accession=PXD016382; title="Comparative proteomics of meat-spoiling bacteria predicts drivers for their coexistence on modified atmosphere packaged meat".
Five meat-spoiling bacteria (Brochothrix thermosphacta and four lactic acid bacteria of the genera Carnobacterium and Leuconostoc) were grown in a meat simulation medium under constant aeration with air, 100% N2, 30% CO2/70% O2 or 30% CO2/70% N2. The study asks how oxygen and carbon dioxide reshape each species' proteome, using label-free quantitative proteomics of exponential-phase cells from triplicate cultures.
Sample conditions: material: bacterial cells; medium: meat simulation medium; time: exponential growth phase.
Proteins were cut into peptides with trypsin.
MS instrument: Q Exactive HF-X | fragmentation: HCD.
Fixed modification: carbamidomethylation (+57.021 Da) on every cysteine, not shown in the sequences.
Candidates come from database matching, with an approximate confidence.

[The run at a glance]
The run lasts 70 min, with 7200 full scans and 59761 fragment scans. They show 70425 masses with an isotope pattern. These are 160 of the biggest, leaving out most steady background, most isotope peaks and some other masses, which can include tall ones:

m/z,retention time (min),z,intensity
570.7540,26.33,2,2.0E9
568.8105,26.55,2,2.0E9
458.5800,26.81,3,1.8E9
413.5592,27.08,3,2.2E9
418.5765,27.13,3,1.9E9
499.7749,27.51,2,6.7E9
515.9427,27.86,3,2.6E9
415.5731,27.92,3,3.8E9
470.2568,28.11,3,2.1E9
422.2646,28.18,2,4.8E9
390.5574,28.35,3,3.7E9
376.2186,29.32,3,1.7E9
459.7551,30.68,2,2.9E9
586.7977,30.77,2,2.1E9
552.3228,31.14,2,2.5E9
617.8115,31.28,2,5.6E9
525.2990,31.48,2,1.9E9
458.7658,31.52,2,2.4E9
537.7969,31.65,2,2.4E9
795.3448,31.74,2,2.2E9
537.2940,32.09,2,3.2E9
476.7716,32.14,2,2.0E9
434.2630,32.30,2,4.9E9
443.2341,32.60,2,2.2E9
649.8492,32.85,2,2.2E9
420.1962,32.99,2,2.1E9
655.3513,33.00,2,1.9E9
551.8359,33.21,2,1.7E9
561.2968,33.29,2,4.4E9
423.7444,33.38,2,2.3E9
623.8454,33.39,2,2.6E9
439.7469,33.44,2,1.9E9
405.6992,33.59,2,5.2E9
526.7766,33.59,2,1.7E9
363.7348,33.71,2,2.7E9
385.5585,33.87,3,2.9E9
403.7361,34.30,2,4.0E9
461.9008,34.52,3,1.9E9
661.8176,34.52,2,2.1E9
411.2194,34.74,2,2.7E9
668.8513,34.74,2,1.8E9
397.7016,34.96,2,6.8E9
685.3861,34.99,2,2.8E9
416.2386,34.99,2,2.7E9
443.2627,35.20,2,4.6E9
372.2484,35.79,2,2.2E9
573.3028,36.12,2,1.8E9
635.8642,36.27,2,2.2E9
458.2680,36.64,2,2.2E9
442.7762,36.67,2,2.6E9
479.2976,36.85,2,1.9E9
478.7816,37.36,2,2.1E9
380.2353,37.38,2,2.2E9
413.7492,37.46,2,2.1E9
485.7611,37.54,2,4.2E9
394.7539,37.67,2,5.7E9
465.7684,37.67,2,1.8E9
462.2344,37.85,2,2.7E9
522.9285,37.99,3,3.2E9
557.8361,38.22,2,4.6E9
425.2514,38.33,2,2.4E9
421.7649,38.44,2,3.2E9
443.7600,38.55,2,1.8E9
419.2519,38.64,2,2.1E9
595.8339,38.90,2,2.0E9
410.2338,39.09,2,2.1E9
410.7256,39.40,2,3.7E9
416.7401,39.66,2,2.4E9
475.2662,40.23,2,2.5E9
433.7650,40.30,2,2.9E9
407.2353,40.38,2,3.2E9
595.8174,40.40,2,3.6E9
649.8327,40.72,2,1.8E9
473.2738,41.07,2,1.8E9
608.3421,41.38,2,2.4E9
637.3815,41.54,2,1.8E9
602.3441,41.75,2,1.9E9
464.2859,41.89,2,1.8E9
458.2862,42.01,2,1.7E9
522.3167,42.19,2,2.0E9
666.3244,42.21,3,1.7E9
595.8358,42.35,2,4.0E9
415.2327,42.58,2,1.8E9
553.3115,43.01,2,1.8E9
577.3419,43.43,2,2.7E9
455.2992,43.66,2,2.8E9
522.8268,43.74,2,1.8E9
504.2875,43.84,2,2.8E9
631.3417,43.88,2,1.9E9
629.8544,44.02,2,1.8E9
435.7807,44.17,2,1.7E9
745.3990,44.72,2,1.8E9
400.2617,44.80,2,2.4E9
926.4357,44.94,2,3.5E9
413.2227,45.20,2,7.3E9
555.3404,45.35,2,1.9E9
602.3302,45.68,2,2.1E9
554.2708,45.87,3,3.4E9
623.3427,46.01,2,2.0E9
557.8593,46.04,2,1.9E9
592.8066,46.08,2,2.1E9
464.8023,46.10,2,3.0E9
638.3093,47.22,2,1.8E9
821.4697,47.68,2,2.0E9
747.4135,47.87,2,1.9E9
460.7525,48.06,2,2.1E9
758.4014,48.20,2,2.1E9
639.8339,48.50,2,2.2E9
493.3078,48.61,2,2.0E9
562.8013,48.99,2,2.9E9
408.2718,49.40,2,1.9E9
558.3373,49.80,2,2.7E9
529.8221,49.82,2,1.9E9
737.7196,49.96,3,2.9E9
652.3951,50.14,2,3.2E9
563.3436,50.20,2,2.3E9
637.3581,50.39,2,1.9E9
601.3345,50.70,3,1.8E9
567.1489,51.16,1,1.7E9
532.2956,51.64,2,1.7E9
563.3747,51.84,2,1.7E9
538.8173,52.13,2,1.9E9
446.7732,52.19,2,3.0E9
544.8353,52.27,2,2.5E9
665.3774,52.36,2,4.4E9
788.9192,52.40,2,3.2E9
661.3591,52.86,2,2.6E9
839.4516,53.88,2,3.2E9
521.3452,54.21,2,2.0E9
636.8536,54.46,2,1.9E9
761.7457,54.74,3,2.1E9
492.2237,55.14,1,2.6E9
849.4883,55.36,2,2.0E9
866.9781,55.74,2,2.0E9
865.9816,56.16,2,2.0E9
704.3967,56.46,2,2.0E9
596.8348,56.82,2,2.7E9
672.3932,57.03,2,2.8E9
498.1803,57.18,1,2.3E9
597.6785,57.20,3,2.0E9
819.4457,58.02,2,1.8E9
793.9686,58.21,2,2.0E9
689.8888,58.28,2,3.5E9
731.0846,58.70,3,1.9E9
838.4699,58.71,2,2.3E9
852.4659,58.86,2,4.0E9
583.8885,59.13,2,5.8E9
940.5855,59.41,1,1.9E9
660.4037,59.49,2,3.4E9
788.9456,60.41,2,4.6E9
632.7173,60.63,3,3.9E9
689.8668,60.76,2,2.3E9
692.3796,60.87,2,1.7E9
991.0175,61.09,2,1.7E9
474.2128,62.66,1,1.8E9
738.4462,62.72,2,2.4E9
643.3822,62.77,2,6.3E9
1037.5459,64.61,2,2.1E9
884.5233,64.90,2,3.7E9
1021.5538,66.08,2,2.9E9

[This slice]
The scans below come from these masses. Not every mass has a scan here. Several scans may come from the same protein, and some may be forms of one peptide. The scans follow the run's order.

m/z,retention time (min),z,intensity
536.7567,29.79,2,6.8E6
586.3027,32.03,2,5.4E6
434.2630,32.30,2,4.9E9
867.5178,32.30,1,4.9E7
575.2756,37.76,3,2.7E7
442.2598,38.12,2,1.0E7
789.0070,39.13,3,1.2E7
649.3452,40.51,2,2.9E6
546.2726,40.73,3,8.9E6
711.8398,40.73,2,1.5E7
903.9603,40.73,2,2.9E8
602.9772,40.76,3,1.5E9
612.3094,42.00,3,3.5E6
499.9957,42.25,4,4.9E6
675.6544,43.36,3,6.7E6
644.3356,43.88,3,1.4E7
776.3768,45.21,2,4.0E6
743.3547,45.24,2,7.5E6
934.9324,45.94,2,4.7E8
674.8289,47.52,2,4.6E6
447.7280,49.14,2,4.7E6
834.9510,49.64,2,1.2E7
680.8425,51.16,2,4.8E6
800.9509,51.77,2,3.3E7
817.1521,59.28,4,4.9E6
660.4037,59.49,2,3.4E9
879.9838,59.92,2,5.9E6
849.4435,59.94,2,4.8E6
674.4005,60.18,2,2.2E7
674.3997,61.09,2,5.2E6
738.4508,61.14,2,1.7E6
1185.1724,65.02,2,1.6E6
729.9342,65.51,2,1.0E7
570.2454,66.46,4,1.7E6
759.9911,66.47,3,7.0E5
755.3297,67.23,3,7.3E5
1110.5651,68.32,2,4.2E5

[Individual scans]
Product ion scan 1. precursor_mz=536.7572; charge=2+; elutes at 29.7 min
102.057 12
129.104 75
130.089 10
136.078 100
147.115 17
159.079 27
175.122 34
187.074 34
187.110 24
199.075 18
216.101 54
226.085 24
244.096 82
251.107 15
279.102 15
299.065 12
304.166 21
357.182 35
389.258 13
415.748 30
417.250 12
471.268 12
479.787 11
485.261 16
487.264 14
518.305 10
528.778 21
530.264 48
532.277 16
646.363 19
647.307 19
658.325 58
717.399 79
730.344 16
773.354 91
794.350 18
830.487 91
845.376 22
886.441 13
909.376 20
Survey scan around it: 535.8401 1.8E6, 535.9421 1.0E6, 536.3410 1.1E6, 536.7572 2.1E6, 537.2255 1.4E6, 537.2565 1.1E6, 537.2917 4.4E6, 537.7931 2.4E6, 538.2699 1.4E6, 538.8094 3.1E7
Best match: DAIDGAPEER (0.99)
From: Elongation factor Tu (tuf, A0A1D2KGU1)
Peak annotations:
175.122 y1
304.166 y2
530.264 y4
658.325 y6
773.354 y7
886.441 y8
187.074 b2
159.079 a2
244.096 int DGA
357.182 int AIDG
102.057 immonium E

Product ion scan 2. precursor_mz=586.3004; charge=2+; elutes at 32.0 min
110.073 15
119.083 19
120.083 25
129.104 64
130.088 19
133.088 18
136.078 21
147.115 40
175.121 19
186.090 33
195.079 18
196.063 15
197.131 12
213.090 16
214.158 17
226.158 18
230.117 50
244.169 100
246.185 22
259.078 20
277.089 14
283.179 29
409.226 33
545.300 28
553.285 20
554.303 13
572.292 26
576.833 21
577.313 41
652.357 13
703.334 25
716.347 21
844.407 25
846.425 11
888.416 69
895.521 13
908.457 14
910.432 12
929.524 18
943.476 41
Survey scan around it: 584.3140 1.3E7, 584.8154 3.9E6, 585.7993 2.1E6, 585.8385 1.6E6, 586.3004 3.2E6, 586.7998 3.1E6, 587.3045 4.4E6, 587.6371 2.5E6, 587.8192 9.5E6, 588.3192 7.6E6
Best match: EM(ox)FYNKVPK (0.90)
From: Class I SAM-dependent rRNA methyltransferase (rlmI, A0A1D2K448)
Peak annotations:
147.115 y1
244.169 y2
895.521 y7
277.089 b2
130.088 y1-NH3
259.078 b2-H2O
120.083 immonium F
136.078 immonium Y

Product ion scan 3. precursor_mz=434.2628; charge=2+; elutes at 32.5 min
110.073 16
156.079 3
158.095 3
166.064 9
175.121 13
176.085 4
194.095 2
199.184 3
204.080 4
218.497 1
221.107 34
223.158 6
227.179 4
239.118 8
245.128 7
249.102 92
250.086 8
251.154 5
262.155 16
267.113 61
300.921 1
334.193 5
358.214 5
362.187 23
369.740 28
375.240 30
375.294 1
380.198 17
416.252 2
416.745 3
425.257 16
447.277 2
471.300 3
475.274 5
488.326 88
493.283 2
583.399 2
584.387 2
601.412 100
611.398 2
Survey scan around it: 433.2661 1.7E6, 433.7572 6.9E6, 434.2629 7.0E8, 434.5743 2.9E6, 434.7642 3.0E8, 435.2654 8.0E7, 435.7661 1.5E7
Best match: EHILLSR (0.99)
From: Elongation factor Tu (tuf, A0A1D2KGU1)
Peak annotations:
175.121 y1
262.155 y2
375.240 y3
488.326 y4
601.412 y5
369.740 y6^2+
267.113 b2
380.198 b3
493.283 b4
158.095 y1-NH3
245.128 y2-NH3
358.214 y3-NH3
471.300 y4-NH3
583.399 y5-H2O
584.387 y5-NH3
249.102 b2-H2O
362.187 b3-H2O
475.274 b4-H2O
239.118 a2
425.257 precursor-H2O^2+
199.184 int IL-CO
223.158 int HI-CO
227.179 int IL
251.154 int HI
110.073 immonium H

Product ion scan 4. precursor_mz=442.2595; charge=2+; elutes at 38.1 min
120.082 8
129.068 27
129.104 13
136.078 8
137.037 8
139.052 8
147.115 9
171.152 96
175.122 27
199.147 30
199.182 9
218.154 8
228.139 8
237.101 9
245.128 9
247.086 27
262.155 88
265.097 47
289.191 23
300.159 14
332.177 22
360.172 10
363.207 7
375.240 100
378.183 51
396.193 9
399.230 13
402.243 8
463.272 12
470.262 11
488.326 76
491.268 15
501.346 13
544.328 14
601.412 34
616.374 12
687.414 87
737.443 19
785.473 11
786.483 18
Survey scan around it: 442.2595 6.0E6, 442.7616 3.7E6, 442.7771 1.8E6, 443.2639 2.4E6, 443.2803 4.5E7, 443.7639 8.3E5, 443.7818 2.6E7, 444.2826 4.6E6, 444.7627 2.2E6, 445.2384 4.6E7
Against scan 3, the neutral mass is about 15.99 Da heavier. The peaks in common include that scan's y1, y2, y3, y4 and y5. Moved by the same mass: scan 3's b3 to 396.193.
Best match: EH(ox)ILLSR (0.75); else something unlisted (0.25)
From: Elongation factor Tu (tuf, A0A1D2KGU1), if the peptide is right
Peak annotations:
175.122 y1
262.155 y2
375.240 y3
488.326 y4
601.412 y5
396.193 b3
245.128 y2-NH3
737.443 y6-NH3
265.097 b2-H2O
378.183 b3-H2O
491.268 b4-H2O

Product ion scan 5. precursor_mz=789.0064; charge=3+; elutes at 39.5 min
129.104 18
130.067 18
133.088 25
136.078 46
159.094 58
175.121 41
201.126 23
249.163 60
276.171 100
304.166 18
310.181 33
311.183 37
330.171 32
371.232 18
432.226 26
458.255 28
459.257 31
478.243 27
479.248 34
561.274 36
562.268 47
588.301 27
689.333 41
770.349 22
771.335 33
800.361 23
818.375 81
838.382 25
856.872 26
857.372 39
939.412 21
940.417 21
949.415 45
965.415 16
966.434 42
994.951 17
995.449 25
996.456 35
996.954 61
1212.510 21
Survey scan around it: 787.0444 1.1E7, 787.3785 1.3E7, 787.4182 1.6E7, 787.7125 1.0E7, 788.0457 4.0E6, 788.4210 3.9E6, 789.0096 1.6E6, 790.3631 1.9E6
Best match: IGETHDGGAQM(ox)DWM(ox)DQEQER (0.85); else something unlisted (0.15)
From: Elongation factor G (fusA, A0AAW9K0V5, Carnobacterium maltaromaticum)
Peak annotations:
175.121 y1
304.166 y2
432.226 y3
561.274 y4
689.333 y5
838.382 b9
966.434 b10
949.415 b10-NH3
159.094 immonium W

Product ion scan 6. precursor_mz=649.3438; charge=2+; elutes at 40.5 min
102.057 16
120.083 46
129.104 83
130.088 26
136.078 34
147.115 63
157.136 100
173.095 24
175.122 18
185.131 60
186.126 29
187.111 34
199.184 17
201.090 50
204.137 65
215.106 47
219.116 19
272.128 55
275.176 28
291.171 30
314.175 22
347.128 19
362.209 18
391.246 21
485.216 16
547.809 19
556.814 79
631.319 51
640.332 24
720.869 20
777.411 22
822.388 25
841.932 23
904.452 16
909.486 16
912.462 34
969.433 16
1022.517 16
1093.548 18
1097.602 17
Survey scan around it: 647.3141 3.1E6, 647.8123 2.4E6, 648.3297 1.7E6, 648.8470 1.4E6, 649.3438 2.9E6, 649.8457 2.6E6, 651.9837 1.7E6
Best match: RYIMEELSAGK at M+1 (0.99)
From: Class I SAM-dependent rRNA methyltransferase (rlmI, A0A1D2K448)
Peak annotations:
147.115 y1
204.137 y2
275.176 y3
362.209 y4
822.388 b6
1022.517 b8
1093.548 b9
129.104 y1-H2O
130.088 y1-NH3
186.126 y2-H2O
187.111 y2-NH3
640.332 precursor-NH3^2+
102.057 immonium E
136.078 immonium Y

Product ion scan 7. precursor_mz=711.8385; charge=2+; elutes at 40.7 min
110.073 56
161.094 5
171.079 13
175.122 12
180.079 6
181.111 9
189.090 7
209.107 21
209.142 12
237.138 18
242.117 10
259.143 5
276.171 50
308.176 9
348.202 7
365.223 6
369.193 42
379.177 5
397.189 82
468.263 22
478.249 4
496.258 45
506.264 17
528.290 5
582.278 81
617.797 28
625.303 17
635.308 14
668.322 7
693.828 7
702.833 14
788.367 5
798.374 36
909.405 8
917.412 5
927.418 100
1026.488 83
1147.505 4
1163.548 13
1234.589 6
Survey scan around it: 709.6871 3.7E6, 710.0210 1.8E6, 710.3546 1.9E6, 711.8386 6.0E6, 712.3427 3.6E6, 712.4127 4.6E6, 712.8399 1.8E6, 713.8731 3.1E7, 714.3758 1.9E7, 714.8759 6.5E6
Best match: STAHVEYETETR (0.99)
From: Elongation factor Tu (tuf, A0A1D2KGU1)
Peak annotations:
175.122 y1
276.171 y2
506.264 y4
635.308 y5
798.374 y6
927.418 y7
1026.488 y8
1163.548 y9
582.278 y9^2+
1234.589 y10
617.797 y10^2+
668.322 y11^2+
189.090 b2
397.189 b4
496.258 b5
625.303 b6
788.367 b7
917.412 b8
1147.505 b10
259.143 y2-NH3
909.405 y7-H2O
171.079 b2-H2O
242.117 b3-H2O
379.177 b4-H2O
478.249 b5-H2O
161.094 a2
369.193 a4
468.263 a5
702.833 precursor-H2O^2+
181.111 int AH-CO
209.107 int AH
209.142 int HV-CO
237.138 int HV
308.176 int AHV
110.073 immonium H

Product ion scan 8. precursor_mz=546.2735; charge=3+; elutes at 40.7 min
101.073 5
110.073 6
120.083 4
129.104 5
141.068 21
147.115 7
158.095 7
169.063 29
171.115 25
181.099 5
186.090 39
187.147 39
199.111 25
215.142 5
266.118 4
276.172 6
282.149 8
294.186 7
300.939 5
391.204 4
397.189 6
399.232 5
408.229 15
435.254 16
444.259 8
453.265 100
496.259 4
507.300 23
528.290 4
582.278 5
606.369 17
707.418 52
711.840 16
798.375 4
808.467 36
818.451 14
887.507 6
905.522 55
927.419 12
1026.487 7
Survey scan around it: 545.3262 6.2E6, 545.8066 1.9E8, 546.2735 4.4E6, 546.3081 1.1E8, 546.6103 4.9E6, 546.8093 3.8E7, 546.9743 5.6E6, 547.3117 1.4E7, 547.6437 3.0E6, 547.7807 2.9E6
Compared with scan 7, the neutral mass is about 214.14 Da heavier. The two peak together, so the shorter may have broken off the longer in the ion source. Recurring here: that scan's y2, y6, y7, y8 and y9^2+.
Best match: TISTAHVEYETETR (0.90)
From: Elongation factor Tu (tuf, A0A1D2KGU1)
Peak annotations:
276.172 y2
798.375 y6
927.419 y7
1026.487 y8
582.278 y9^2+
711.840 y12^2+
215.142 b2
158.095 y1-NH3
187.147 a2
110.073 immonium H

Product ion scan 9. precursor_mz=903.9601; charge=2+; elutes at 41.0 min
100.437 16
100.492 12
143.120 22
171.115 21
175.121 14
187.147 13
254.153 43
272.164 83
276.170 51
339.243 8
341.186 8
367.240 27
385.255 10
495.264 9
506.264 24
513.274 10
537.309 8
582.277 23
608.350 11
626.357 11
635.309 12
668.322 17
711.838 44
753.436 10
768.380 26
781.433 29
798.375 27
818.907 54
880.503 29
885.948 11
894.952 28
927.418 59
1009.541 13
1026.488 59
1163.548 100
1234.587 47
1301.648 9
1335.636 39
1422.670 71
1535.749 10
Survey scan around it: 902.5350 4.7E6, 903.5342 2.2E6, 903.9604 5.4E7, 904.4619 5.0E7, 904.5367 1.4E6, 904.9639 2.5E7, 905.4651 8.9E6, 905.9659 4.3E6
Compared with scan 8, this peptide measures about 170.11 Da heavier. The two peak together, so the shorter may have broken off the longer in the ion source. Shared peaks include that scan's y2, y6, y7, y8, y9^2+ and y12^2+.
Best match: GITISTAHVEYETETR (0.99)
From: Elongation factor Tu (tuf, A0A1D2KGU1)
Peak annotations:
175.121 y1
276.170 y2
506.264 y4
635.309 y5
798.375 y6
927.418 y7
1026.488 y8
1163.548 y9
582.277 y9^2+
1234.587 y10
1335.636 y11
668.322 y11^2+
1422.670 y12
711.838 y12^2+
1535.749 y13
768.380 y13^2+
818.907 y14^2+
171.115 b2
272.164 b3
781.433 b8
880.503 b9
1009.541 b10
1301.648 b12
254.153 b3-H2O
367.240 b4-H2O
626.357 b7-H2O
143.120 a2
753.436 a8
894.952 precursor-H2O^2+

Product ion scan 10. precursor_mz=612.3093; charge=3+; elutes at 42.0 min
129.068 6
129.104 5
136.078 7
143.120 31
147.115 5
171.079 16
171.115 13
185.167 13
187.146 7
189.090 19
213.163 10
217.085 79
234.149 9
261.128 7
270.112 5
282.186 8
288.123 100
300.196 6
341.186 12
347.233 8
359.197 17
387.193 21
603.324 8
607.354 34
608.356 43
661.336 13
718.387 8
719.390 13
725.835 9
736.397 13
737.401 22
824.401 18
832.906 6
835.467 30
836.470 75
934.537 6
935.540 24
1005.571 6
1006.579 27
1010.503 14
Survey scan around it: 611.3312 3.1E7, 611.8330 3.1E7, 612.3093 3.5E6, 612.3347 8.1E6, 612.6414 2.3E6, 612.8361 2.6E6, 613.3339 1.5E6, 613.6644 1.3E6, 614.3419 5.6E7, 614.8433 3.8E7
Best match: unknown

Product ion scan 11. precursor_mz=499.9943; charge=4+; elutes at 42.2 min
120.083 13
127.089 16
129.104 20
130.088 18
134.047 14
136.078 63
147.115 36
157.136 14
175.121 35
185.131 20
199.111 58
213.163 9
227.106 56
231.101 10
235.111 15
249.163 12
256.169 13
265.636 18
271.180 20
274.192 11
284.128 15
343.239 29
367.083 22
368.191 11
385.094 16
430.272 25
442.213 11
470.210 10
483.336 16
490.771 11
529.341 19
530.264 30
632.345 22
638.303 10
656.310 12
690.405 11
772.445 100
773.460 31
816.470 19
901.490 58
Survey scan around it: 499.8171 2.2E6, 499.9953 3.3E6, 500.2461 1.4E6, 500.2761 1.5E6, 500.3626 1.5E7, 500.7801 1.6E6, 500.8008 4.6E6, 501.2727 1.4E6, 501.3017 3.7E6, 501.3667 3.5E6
Best match: KGFAEASAYDAIDGAPEER (0.60); else something unlisted (0.40)
From: Elongation factor Tu (tuf, A0A1D2KGU1), if the peptide is right
Peak annotations:
175.121 y1
530.264 y4
265.636 y4^2+
120.083 immonium F
136.078 immonium Y

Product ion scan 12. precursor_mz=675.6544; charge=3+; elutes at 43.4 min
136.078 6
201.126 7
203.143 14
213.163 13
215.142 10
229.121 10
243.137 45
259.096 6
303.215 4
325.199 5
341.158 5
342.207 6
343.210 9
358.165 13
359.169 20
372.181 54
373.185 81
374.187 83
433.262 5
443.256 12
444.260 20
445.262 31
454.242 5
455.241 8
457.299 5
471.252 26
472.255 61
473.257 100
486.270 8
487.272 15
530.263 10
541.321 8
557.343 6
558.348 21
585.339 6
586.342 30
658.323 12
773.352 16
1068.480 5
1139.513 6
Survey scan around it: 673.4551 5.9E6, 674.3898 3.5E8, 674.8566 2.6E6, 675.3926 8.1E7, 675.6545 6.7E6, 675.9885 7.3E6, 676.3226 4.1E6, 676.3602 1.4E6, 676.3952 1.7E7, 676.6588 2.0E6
Best match: KGFAEAS(fo)AYDAIDGAPEER (0.25); else K(fo)GFAEASAYDAIDGAPEER (0.10); else something unlisted (0.65)
Too few site-determining ions to place the modification firmly.
From: Elongation factor Tu (tuf, A0A1D2KGU1), if the peptide is right
Peak annotations (best match):
530.263 y4
658.323 y6
773.352 y7
1068.480 b10
1139.513 b11
136.078 immonium Y

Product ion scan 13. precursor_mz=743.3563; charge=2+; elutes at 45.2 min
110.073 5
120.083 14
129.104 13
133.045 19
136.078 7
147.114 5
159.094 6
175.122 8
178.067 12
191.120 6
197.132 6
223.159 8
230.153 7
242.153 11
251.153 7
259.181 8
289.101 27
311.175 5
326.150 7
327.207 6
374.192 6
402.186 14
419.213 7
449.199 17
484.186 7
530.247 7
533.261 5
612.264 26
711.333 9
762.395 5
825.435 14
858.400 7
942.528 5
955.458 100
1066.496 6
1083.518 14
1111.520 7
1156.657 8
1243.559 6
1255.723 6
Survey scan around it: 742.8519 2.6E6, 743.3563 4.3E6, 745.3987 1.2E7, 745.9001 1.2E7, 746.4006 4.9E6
Best match: KGFAEASAYDAIDGA (0.60); else something unlisted (0.40)
From: Elongation factor Tu (tuf, A0A1D2KGU1), if the peptide is right
Peak annotations:
1111.520 b11
1083.518 a11
120.083 immonium F
136.078 immonium Y

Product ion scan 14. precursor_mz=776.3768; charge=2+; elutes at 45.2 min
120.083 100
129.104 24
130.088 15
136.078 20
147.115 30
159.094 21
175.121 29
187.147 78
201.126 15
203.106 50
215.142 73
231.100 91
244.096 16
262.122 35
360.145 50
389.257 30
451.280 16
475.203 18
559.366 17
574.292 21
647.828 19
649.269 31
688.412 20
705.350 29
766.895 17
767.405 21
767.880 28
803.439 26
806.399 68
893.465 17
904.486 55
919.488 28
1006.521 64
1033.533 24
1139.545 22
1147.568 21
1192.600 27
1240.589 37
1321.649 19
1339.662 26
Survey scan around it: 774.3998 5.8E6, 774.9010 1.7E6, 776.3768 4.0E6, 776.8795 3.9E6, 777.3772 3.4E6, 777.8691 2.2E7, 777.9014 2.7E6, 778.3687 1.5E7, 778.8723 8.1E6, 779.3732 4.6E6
Best match: TEEWSITSQDDLK (0.99)
From: Alpha/beta hydrolase (CNY62_04730, A0A1D2LPD7)
Peak annotations:
147.115 y1
705.350 y6
806.399 y7
919.488 y8
1006.521 y9
1192.600 y10
1321.649 y11
231.100 b2
360.145 b3
129.104 y1-H2O
130.088 y1-NH3
203.106 a2
159.094 immonium W

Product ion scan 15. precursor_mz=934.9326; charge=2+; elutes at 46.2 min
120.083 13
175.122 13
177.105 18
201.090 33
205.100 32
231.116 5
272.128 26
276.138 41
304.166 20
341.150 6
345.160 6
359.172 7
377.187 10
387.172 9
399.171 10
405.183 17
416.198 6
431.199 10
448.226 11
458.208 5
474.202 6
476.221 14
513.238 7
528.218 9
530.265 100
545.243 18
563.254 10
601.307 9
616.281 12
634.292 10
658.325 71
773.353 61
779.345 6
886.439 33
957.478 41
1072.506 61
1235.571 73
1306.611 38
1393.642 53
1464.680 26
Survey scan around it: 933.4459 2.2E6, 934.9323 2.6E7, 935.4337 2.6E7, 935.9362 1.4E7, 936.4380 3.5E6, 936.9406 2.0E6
Compared with scan 1, the neutral mass is about 796.35 Da heavier. Shared peaks include that scan's y1, y2, y4, y6, y7 and y8.
Best match: GFAEASAYDAIDGAPEER (0.99)
From: Elongation factor Tu (tuf, A0A1D2KGU1)
Peak annotations:
175.122 y1
304.166 y2
530.265 y4
601.307 y5
658.325 y6
773.353 y7
886.439 y8
957.478 y9
1072.506 y10
1235.571 y11
1306.611 y12
1393.642 y13
1464.680 y14
205.100 b2
276.138 b3
405.183 b4
476.221 b5
563.254 b6
634.292 b7
513.238 y4-NH3
387.172 b4-H2O
458.208 b5-H2O
545.243 b6-H2O
616.281 b7-H2O
779.345 b8-H2O
177.105 a2
377.187 a4
448.226 a5
201.090 int AE
272.128 int AEA
341.150 int DGAP
120.083 immonium F

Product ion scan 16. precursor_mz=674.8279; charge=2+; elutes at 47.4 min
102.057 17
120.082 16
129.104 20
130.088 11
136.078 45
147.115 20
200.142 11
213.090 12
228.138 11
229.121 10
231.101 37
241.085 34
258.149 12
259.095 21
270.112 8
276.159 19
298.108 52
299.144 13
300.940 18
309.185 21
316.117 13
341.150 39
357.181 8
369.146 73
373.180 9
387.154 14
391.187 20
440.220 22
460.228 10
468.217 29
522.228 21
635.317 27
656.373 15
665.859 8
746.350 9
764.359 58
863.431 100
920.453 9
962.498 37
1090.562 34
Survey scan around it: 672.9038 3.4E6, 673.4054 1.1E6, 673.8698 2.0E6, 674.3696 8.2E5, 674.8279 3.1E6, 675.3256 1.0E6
Best match: EEGAVVELMDEK (0.99)
From: Class I SAM-dependent rRNA methyltransferase (rlmI, A0A1D2K448)
Peak annotations:
147.115 y1
276.159 y2
391.187 y3
522.228 y4
635.317 y5
764.359 y6
863.431 y7
962.498 y8
1090.562 y10
259.095 b2
316.117 b3
387.154 b4
129.104 y1-H2O
130.088 y1-NH3
258.149 y2-H2O
373.180 y3-H2O
746.350 y6-H2O
241.085 b2-H2O
298.108 b3-H2O
369.146 b4-H2O
468.217 b5-H2O
102.057 a1
231.101 a2
228.138 int GAV
229.121 int VE
357.181 int EGAV

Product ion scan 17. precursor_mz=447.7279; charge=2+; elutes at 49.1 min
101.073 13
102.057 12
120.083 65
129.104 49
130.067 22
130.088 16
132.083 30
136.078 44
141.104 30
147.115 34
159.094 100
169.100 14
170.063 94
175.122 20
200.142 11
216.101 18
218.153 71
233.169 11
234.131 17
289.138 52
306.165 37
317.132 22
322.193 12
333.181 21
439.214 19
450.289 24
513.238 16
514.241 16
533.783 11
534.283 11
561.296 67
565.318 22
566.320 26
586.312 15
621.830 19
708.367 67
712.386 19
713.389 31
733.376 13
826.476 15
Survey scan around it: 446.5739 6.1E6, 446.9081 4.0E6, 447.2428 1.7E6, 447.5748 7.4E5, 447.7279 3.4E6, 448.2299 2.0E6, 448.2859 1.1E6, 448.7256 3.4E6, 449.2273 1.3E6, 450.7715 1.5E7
Best match: WFLDDAK (0.99)
From: Alpha/beta hydrolase (CNY62_04730, A0A1D2LPD7)
Peak annotations:
147.115 y1
218.153 y2
333.181 y3
561.296 y5
708.367 y6
129.104 y1-H2O
130.088 y1-NH3
200.142 y2-H2O
306.165 a2
439.214 precursor-NH3^2+
120.083 immonium F
159.094 immonium W

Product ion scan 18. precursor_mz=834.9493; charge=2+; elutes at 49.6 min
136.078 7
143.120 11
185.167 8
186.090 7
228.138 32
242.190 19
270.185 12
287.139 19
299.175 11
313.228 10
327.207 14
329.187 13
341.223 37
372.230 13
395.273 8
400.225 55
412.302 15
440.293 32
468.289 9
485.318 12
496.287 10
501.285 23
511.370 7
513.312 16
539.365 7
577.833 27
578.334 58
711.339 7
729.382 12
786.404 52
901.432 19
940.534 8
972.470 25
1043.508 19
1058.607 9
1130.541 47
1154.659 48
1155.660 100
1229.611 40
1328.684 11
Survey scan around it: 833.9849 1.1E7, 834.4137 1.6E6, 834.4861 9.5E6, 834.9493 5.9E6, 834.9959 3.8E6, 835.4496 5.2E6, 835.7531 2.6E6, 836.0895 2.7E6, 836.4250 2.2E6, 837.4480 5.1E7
Best match: GGILVVSAADGPMPQTR (0.99)
From: Elongation factor Tu (tuf, A0A1D2KGU1)
Peak annotations:
501.285 y4
729.382 y6
786.404 y7
901.432 y8
972.470 y9
1043.508 y10
1130.541 y11
1229.611 y12
1328.684 y13
228.138 b3
341.223 b4
440.293 b5
539.365 b6
313.228 a4
511.370 a6
329.187 int VSAA

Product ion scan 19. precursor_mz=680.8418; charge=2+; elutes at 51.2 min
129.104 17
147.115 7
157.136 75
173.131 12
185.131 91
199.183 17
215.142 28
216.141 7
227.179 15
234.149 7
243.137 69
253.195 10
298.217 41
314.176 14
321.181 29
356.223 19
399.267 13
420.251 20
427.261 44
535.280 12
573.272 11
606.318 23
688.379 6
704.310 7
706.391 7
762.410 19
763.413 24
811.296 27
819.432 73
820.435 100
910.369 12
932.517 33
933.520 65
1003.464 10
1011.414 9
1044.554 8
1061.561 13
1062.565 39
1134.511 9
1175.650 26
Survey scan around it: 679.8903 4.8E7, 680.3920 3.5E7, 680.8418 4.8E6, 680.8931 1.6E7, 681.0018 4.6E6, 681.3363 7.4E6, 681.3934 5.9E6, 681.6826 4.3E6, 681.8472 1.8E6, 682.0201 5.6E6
Best match: ILMGEIMPDEGR (0.90)
From: Putative ABC transporter, ATP-binding protein (BTBSAS_20161, A0A2X0S8J4)
Peak annotations:
573.272 y5
704.310 y6
1003.464 y9
1134.511 y10
227.179 b2
199.183 a2
Looks chimeric with: AILELGGVADVSSK, charge 2, m/z 679.89; its peaks: y1 147.115, b2 185.131, y2 234.149, b3 298.217, y3 321.181, y4 420.251, b4 427.261, y5 535.280, y6 606.318, y8 762.410, y9 819.432, y10 932.517, y11 1061.561

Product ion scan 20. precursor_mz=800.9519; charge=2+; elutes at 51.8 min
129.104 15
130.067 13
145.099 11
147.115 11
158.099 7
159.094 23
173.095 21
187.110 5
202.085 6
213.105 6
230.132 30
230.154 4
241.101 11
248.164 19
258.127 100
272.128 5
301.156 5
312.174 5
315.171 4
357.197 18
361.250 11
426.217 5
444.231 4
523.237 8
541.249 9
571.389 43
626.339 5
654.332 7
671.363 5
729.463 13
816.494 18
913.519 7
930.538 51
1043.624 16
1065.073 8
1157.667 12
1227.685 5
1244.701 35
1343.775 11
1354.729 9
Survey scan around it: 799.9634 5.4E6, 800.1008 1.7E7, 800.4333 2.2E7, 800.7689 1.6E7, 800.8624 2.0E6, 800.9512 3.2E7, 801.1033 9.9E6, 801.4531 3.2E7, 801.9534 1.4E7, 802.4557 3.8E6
Best match: WAVSNINSGTPLLTK (0.99)
From: Class I SAM-dependent rRNA methyltransferase (rlmI, A0A1D2K448)
Peak annotations:
147.115 y1
248.164 y2
361.250 y3
571.389 y5
729.463 y7
816.494 y8
930.538 y9
1043.624 y10
1157.667 y11
1244.701 y12
1343.775 y13
258.127 b2
357.197 b3
444.231 b4
671.363 b6
129.104 y1-H2O
230.154 y2-H2O
913.519 y9-NH3
1227.685 y12-NH3
426.217 b4-H2O
541.249 b5-NH3
654.332 b6-NH3
230.132 a2
187.110 int VS
202.085 int SN
301.156 int VSN
315.171 int SNI
159.094 immonium W

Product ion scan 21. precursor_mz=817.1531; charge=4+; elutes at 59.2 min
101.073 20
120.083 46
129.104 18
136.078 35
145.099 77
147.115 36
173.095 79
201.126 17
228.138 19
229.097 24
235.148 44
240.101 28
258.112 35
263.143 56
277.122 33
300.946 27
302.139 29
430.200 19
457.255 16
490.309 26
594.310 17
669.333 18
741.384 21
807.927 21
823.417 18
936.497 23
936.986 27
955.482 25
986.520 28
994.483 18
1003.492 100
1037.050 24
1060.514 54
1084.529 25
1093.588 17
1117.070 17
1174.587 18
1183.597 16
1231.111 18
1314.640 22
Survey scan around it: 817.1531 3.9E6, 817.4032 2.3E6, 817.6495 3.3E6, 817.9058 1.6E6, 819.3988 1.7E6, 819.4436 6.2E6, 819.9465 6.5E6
Best match: TAEQFEVNNLNPQDHTIMVEDVFHYFK (0.90)
From: Class I SAM-dependent rRNA methyltransferase (rlmI, A0A1D2K448)
Peak annotations:
147.115 y1
457.255 y3
594.310 y4
741.384 y5
955.482 y7
1084.529 y8
1183.597 y9
1314.640 y10
1003.492 y16^2+
669.333 y16^3+
1060.514 y17^2+
1231.111 y20^2+
173.095 b2
302.139 b3
430.200 b4
129.104 y1-H2O
994.483 y16-H2O^2+
145.099 a2
228.138 int NL
229.097 int NN
240.101 int EQ-H2O
258.112 int EQ
277.122 int FE
101.073 immonium Q
120.083 immonium F
136.078 immonium Y

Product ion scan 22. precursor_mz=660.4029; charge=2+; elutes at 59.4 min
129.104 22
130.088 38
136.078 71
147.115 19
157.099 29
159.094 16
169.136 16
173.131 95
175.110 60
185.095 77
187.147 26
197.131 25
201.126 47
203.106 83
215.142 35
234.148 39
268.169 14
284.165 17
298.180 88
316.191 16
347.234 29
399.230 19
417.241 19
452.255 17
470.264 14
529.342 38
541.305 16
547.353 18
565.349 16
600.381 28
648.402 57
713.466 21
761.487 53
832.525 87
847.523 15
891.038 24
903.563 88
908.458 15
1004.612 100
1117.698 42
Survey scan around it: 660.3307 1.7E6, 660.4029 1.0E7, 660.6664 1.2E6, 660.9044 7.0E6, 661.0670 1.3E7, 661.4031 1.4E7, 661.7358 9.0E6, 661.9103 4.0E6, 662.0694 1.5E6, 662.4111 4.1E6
Best match: TTLTAAITTVLSK (0.99)
From: Elongation factor Tu (tuf, A0A1D2KGU1)
Peak annotations:
147.115 y1
234.148 y2
347.234 y3
547.353 y5
648.402 y6
761.487 y7
832.525 y8
903.563 y9
1004.612 y10
1117.698 y11
203.106 b2
316.191 b3
417.241 b4
129.104 y1-H2O
130.088 y1-NH3
529.342 y5-H2O
185.095 b2-H2O
298.180 b3-H2O
399.230 b4-H2O
470.264 b5-H2O
541.305 b6-H2O
175.110 a2
173.131 int TV-CO
187.147 int TL-CO
197.131 int TL-H2O
201.126 int TV
215.142 int TL

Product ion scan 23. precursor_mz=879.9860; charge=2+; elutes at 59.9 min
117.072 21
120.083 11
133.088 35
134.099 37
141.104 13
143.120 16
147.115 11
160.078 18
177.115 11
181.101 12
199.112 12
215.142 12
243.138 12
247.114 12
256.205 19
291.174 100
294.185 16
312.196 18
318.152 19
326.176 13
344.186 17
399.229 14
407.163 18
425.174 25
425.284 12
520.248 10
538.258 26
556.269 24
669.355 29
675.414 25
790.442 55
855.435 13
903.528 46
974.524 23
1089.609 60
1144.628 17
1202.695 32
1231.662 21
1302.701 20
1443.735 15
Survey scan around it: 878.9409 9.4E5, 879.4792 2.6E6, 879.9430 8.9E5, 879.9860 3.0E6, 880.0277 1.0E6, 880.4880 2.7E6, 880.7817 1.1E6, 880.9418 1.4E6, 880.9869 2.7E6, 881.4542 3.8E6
Best match: IETIASGLGINVMGLDR (0.90)
From: Putative ABC transporter, ATP-binding protein (BTBSAS_20161, A0A2X0S8J4)
Peak annotations:
974.524 y9
1144.628 y11
1231.662 y12
1302.701 y13
243.138 b2
344.186 b3
326.176 b3-H2O
215.142 a2

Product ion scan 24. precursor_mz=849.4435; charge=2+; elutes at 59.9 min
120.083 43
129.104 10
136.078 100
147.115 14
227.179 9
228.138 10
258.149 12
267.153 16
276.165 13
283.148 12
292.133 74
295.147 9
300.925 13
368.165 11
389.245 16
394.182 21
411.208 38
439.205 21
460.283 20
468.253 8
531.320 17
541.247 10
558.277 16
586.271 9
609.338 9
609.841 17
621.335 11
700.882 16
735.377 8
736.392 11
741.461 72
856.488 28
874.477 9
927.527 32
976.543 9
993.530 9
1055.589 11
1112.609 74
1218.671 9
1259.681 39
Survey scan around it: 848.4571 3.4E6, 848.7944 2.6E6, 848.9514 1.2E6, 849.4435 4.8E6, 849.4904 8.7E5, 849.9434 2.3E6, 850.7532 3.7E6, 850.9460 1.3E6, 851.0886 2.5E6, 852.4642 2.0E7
Best match: AGYFFGQADPLAAIEK (0.99)
From: Alpha/beta hydrolase (CNY62_04730, A0A1D2LPD7)
Peak annotations:
147.115 y1
389.245 y3
460.283 y4
531.320 y5
741.461 y7
856.488 y8
927.527 y9
1055.589 y10
1112.609 y11
1259.681 y12
292.133 b3
439.205 b4
586.271 b5
129.104 y1-H2O
258.149 y2-H2O
621.335 y12-H2O^2+
411.208 a4
558.277 a5
267.153 int FF-CO
295.147 int FF
368.165 int GYF
120.083 immonium F
136.078 immonium Y

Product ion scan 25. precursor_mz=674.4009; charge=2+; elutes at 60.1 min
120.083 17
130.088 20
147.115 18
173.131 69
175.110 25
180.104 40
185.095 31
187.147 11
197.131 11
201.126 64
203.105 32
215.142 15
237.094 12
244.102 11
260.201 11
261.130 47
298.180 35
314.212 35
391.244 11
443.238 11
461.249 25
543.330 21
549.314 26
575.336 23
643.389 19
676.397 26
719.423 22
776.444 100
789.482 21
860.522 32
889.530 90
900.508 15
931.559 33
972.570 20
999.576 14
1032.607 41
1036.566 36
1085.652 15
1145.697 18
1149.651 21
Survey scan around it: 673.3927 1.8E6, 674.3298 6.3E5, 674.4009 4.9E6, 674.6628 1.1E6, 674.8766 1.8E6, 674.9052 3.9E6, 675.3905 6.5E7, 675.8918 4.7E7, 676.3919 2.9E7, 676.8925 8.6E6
Best match: TTLTAAITTVLS(fo)K (0.45); else TTLTAAIT(fo)TVLSK (0.20); else TTLTAAITT(fo)VLSK (0.20); else something unlisted (0.15)
Too few site-determining ions to place the modification firmly.
From: Elongation factor Tu (tuf, A0A1D2KGU1)
Peak annotations (best match):
147.115 y1
676.397 y6
789.482 y7
860.522 y8
931.559 y9
1032.607 y10
1145.697 y11
203.105 b2
130.088 y1-NH3
185.095 b2-H2O
298.180 b3-H2O
175.110 a2
314.212 int TVL

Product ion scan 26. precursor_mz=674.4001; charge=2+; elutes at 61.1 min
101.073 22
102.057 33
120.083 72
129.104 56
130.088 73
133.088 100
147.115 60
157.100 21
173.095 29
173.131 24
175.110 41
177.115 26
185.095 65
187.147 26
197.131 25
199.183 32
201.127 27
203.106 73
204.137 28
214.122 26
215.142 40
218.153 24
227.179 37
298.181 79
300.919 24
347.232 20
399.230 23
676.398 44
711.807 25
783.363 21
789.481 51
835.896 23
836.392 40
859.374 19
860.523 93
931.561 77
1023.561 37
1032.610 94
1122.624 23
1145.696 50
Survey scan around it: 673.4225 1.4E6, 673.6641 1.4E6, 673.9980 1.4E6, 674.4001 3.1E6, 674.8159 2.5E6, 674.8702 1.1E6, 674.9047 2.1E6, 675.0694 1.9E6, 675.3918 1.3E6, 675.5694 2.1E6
Best match: TTLTAAITT(fo)VLSK (0.40); else TTLTAAIT(fo)TVLSK (0.40); else TTLTAAITTVLS(fo)K (0.05)
Too few site-determining ions to place the modification firmly.
From: Elongation factor Tu (tuf, A0A1D2KGU1)
Peak annotations (best match):
147.115 y1
347.232 y3
676.398 y6
789.481 y7
860.523 y8
931.561 y9
1032.610 y10
1145.696 y11
203.106 b2
129.104 y1-H2O
130.088 y1-NH3
185.095 b2-H2O
298.181 b3-H2O
399.230 b4-H2O
175.110 a2
173.095 int TA
173.131 int LS-CO
187.147 int TL-CO
197.131 int TL-H2O
201.127 int LS
215.142 int TL

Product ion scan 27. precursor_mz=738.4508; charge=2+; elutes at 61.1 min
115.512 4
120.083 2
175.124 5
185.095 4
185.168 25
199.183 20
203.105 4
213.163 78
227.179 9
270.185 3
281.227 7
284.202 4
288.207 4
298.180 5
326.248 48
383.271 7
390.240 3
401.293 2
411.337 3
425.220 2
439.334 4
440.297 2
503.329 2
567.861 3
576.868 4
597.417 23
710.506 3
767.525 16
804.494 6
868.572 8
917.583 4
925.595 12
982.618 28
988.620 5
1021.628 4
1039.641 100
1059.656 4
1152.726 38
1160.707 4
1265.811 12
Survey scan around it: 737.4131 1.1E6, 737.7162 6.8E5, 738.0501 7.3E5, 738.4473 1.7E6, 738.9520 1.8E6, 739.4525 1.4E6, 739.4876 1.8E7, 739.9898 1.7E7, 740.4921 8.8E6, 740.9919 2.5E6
Best match: TTLTAAITTVLS(fo)KK (0.15); else TTLTAAITTVLSKK(fo) (0.15); else TTLTAAITTVLSK(fo)K (0.10); else something unlisted (0.60)
Too few site-determining ions to place the modification firmly.
From: Elongation factor Tu (tuf, A0A1D2KGU1), if the peptide is right
Peak annotations (best match):
390.240 y3
503.329 y4
804.494 y7
917.583 y8
988.620 y9
1059.656 y10
1160.707 y11
203.105 b2
185.095 b2-H2O
298.180 b3-H2O

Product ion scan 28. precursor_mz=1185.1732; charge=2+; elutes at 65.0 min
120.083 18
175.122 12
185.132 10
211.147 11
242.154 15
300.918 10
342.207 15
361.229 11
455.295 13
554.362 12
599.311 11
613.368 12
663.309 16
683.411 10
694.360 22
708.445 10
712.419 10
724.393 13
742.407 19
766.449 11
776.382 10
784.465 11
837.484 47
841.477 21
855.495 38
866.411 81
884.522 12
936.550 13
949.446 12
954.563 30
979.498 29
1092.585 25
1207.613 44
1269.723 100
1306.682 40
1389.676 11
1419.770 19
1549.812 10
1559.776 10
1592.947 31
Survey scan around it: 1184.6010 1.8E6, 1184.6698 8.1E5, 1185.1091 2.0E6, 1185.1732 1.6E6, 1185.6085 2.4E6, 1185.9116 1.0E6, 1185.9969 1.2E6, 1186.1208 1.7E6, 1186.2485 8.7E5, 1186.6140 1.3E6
Best match: unknown

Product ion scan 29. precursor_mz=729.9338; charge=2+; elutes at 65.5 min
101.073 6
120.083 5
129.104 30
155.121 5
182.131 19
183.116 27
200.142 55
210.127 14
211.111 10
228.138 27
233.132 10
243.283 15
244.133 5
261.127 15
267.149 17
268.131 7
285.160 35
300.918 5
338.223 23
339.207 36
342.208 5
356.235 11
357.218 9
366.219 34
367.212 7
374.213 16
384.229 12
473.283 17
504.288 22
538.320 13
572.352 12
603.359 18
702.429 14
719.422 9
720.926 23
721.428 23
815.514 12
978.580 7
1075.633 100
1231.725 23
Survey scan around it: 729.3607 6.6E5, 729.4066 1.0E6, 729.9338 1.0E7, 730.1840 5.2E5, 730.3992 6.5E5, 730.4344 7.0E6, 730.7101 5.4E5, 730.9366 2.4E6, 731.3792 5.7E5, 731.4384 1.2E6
Best match: QVGVPYIVVFLN(-nh3)K (0.75); else something unlisted (0.25)
From: Elongation factor Tu (tuf, A0A1D2KGU1), if the peptide is right
Peak annotations:
244.133 y2
357.218 y3
504.288 y4
603.359 y5
702.429 y6
815.514 y7
978.580 y8
1075.633 y9
538.320 y9^2+
1231.725 y11
228.138 b2
285.160 b3
384.229 b4
129.104 y1-H2O
339.207 y3-H2O
210.127 b2-H2O
211.111 b2-NH3
267.149 b3-H2O
268.131 b3-NH3
366.219 b4-H2O
101.073 a1
200.142 a2
356.235 a4
720.926 precursor-H2O^2+
233.132 int PY-CO
261.127 int PY
374.213 int PYI
473.283 int VPYI
572.352 int PYIVV
719.422 int PYIVVF
120.083 immonium F
721.428 precursor-H2O^2+ isotope

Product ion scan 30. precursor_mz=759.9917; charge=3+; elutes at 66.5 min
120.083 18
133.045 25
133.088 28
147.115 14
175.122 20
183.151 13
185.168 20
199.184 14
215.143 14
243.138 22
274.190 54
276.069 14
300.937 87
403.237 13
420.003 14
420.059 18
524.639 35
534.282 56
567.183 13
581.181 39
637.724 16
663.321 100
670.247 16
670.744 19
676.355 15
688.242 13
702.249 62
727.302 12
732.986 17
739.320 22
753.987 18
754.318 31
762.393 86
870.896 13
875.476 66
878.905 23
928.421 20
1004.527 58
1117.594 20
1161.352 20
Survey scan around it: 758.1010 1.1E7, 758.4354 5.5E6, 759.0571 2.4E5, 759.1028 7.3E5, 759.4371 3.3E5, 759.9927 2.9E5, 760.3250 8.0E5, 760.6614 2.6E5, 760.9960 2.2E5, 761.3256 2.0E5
Best match: CDM(ox)VDDEELLELVEMEVR + a calcium ion in place of two protons (+37.947 Da) (site open) (0.90)
From: Elongation factor Tu (tuf, A0A1D2KGU1)
Peak annotations:
175.122 y1
274.190 y2
403.237 y3
534.282 y4
663.321 y5
762.393 y6
875.476 y7
1004.527 y8
1117.594 y9
878.905 y14^2+
928.421 y15^2+
276.069 b2
1161.352 b9
133.045 a1
753.987 precursor-H2O^3+
754.318 precursor-NH3^3+
215.143 int EL-CO
243.138 int EL

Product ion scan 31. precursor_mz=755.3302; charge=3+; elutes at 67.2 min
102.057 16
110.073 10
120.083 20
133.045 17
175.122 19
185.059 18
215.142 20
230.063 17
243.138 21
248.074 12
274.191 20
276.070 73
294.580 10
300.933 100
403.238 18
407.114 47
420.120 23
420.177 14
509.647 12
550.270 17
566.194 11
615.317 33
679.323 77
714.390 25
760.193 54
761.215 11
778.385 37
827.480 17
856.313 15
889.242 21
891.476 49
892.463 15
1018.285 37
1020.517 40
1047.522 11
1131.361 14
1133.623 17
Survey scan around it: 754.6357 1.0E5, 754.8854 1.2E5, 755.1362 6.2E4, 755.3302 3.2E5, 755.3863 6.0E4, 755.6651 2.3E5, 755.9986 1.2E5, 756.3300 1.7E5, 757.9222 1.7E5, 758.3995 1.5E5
Relative to scan 30, the neutral mass is about 13.98 Da lighter. The peaks in common include scan 30's b2, y1, y2 and y3.
Best match: CDMVDDEELLELVEM(ox)EVR with an aluminium ion in place of three protons (+23.958 Da); the site is not settled (0.90)
From: Elongation factor Tu (tuf, A0A1D2KGU1)
Peak annotations:
175.122 y1
274.191 y2
403.238 y3
550.270 y4
679.323 y5
778.385 y6
891.476 y7
1020.517 y8
1133.623 y9
276.070 b2
407.114 b3
760.193 b6
889.242 b7
1018.285 b8
1131.361 b9
615.317 y5-CH4SO
714.390 y6-CH4SO
133.045 a1
248.074 a2
215.142 int EL-CO
243.138 int EL
102.057 immonium E

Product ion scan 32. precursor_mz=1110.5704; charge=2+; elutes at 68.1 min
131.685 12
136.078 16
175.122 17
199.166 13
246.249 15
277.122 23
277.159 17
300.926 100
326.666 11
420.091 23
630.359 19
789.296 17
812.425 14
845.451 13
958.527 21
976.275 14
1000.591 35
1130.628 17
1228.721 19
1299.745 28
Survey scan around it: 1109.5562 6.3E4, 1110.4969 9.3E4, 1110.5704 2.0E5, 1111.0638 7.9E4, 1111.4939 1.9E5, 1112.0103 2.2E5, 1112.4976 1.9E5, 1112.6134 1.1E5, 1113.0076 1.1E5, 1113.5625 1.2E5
Best match: unassigned

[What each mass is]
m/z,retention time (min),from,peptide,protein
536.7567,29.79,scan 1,DAIDGAPEER,tuf
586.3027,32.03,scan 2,EM(ox)FYNKVPK,rlmI
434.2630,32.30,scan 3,EHILLSR,tuf
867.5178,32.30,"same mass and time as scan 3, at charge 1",EHILLSR,tuf
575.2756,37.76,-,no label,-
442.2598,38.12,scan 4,EH(ox)ILLSR (uncertain),"tuf, if the peptide is right"
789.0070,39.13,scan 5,IGETHDGGAQM(ox)DWM(ox)DQEQER,fusA
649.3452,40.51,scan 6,RYIMEELSAGK at M+1,rlmI
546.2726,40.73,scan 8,TISTAHVEYETETR,tuf
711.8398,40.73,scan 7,STAHVEYETETR,tuf
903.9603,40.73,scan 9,GITISTAHVEYETETR,tuf
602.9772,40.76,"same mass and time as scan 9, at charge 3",GITISTAHVEYETETR,tuf
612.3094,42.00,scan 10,no label,-
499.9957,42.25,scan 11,KGFAEASAYDAIDGAPEER (uncertain),"tuf, if the peptide is right"
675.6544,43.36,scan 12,KGFAEAS(fo)AYDAIDGAPEER (only a guess),"tuf, if the peptide is right"
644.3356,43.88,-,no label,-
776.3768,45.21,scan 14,TEEWSITSQDDLK,Alpha/beta hydrolase (A0A1D2LPD7)
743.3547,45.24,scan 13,KGFAEASAYDAIDGA (uncertain),"tuf, if the peptide is right"
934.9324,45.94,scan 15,GFAEASAYDAIDGAPEER,tuf
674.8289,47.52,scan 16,EEGAVVELMDEK,rlmI
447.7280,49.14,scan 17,WFLDDAK,Alpha/beta hydrolase (A0A1D2LPD7)
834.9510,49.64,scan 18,GGILVVSAADGPMPQTR,tuf
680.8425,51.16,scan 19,ILMGEIMPDEGR,"Putative ABC transporter, ATP-binding protein (A0A2X0S8J4)"
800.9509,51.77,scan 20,WAVSNINSGTPLLTK,rlmI
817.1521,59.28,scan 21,TAEQFEVNNLNPQDHTIMVEDVFHYFK,rlmI
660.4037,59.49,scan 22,TTLTAAITTVLSK,tuf
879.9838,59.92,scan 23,IETIASGLGINVMGLDR,"Putative ABC transporter, ATP-binding protein (A0A2X0S8J4)"
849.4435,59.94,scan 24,AGYFFGQADPLAAIEK,Alpha/beta hydrolase (A0A1D2LPD7)
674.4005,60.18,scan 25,TTLTAAITTVLS(fo)K (site uncertain),tuf
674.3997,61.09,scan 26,TTLTAAITT(fo)VLSK (site uncertain),tuf
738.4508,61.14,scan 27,TTLTAAITTVLS(fo)KK (only a guess),"tuf, if the peptide is right"
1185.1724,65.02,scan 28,no label,-
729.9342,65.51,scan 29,QVGVPYIVVFLN(-nh3)K (uncertain),"tuf, if the peptide is right"
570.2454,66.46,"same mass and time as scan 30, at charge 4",CDM(ox)VDDEELLELVEMEVR with a calcium ion in place of two protons (+37.947 Da) (unlocalised),tuf
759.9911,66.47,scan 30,CDM(ox)VDDEELLELVEMEVR + a calcium ion in place of two protons (+37.947 Da) (site open),tuf
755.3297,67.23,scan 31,CDMVDDEELLELVEM(ox)EVR with an aluminium ion in place of three protons (+23.958 Da); the site is not settled,tuf
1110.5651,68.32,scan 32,no label,-

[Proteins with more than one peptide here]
- Scans 1, 3, 7, 8, 9, 15, 18, 22, 25, 26, 30 and 31: 9 peptides of Elongation factor Tu (tuf, A0A1D2KGU1). These scans cover residues 26-38, 40-57, 60-75, 101-124 and 138-155 of its 394 residues. Scans 4, 11, 12, 13, 27 and 29 may belong here too.
- Scans 2, 6, 16, 20 and 21: 5 peptides of Class I SAM-dependent rRNA methyltransferase (rlmI, A0A1D2K448). These scans cover residues 7-42, 207-217 and 254-280 of its 392 residues.
- Scans 14, 17 and 24: 3 peptides of Alpha/beta hydrolase (CNY62_04730, A0A1D2LPD7). These scans cover residues 58-77 and 230-245 of its 311 residues.
- Scans 19 and 23: 2 peptides of Putative ABC transporter, ATP-binding protein (BTBSAS_20161, A0A2X0S8J4). These scans cover residues 48-59 and 137-153 of its 521 residues.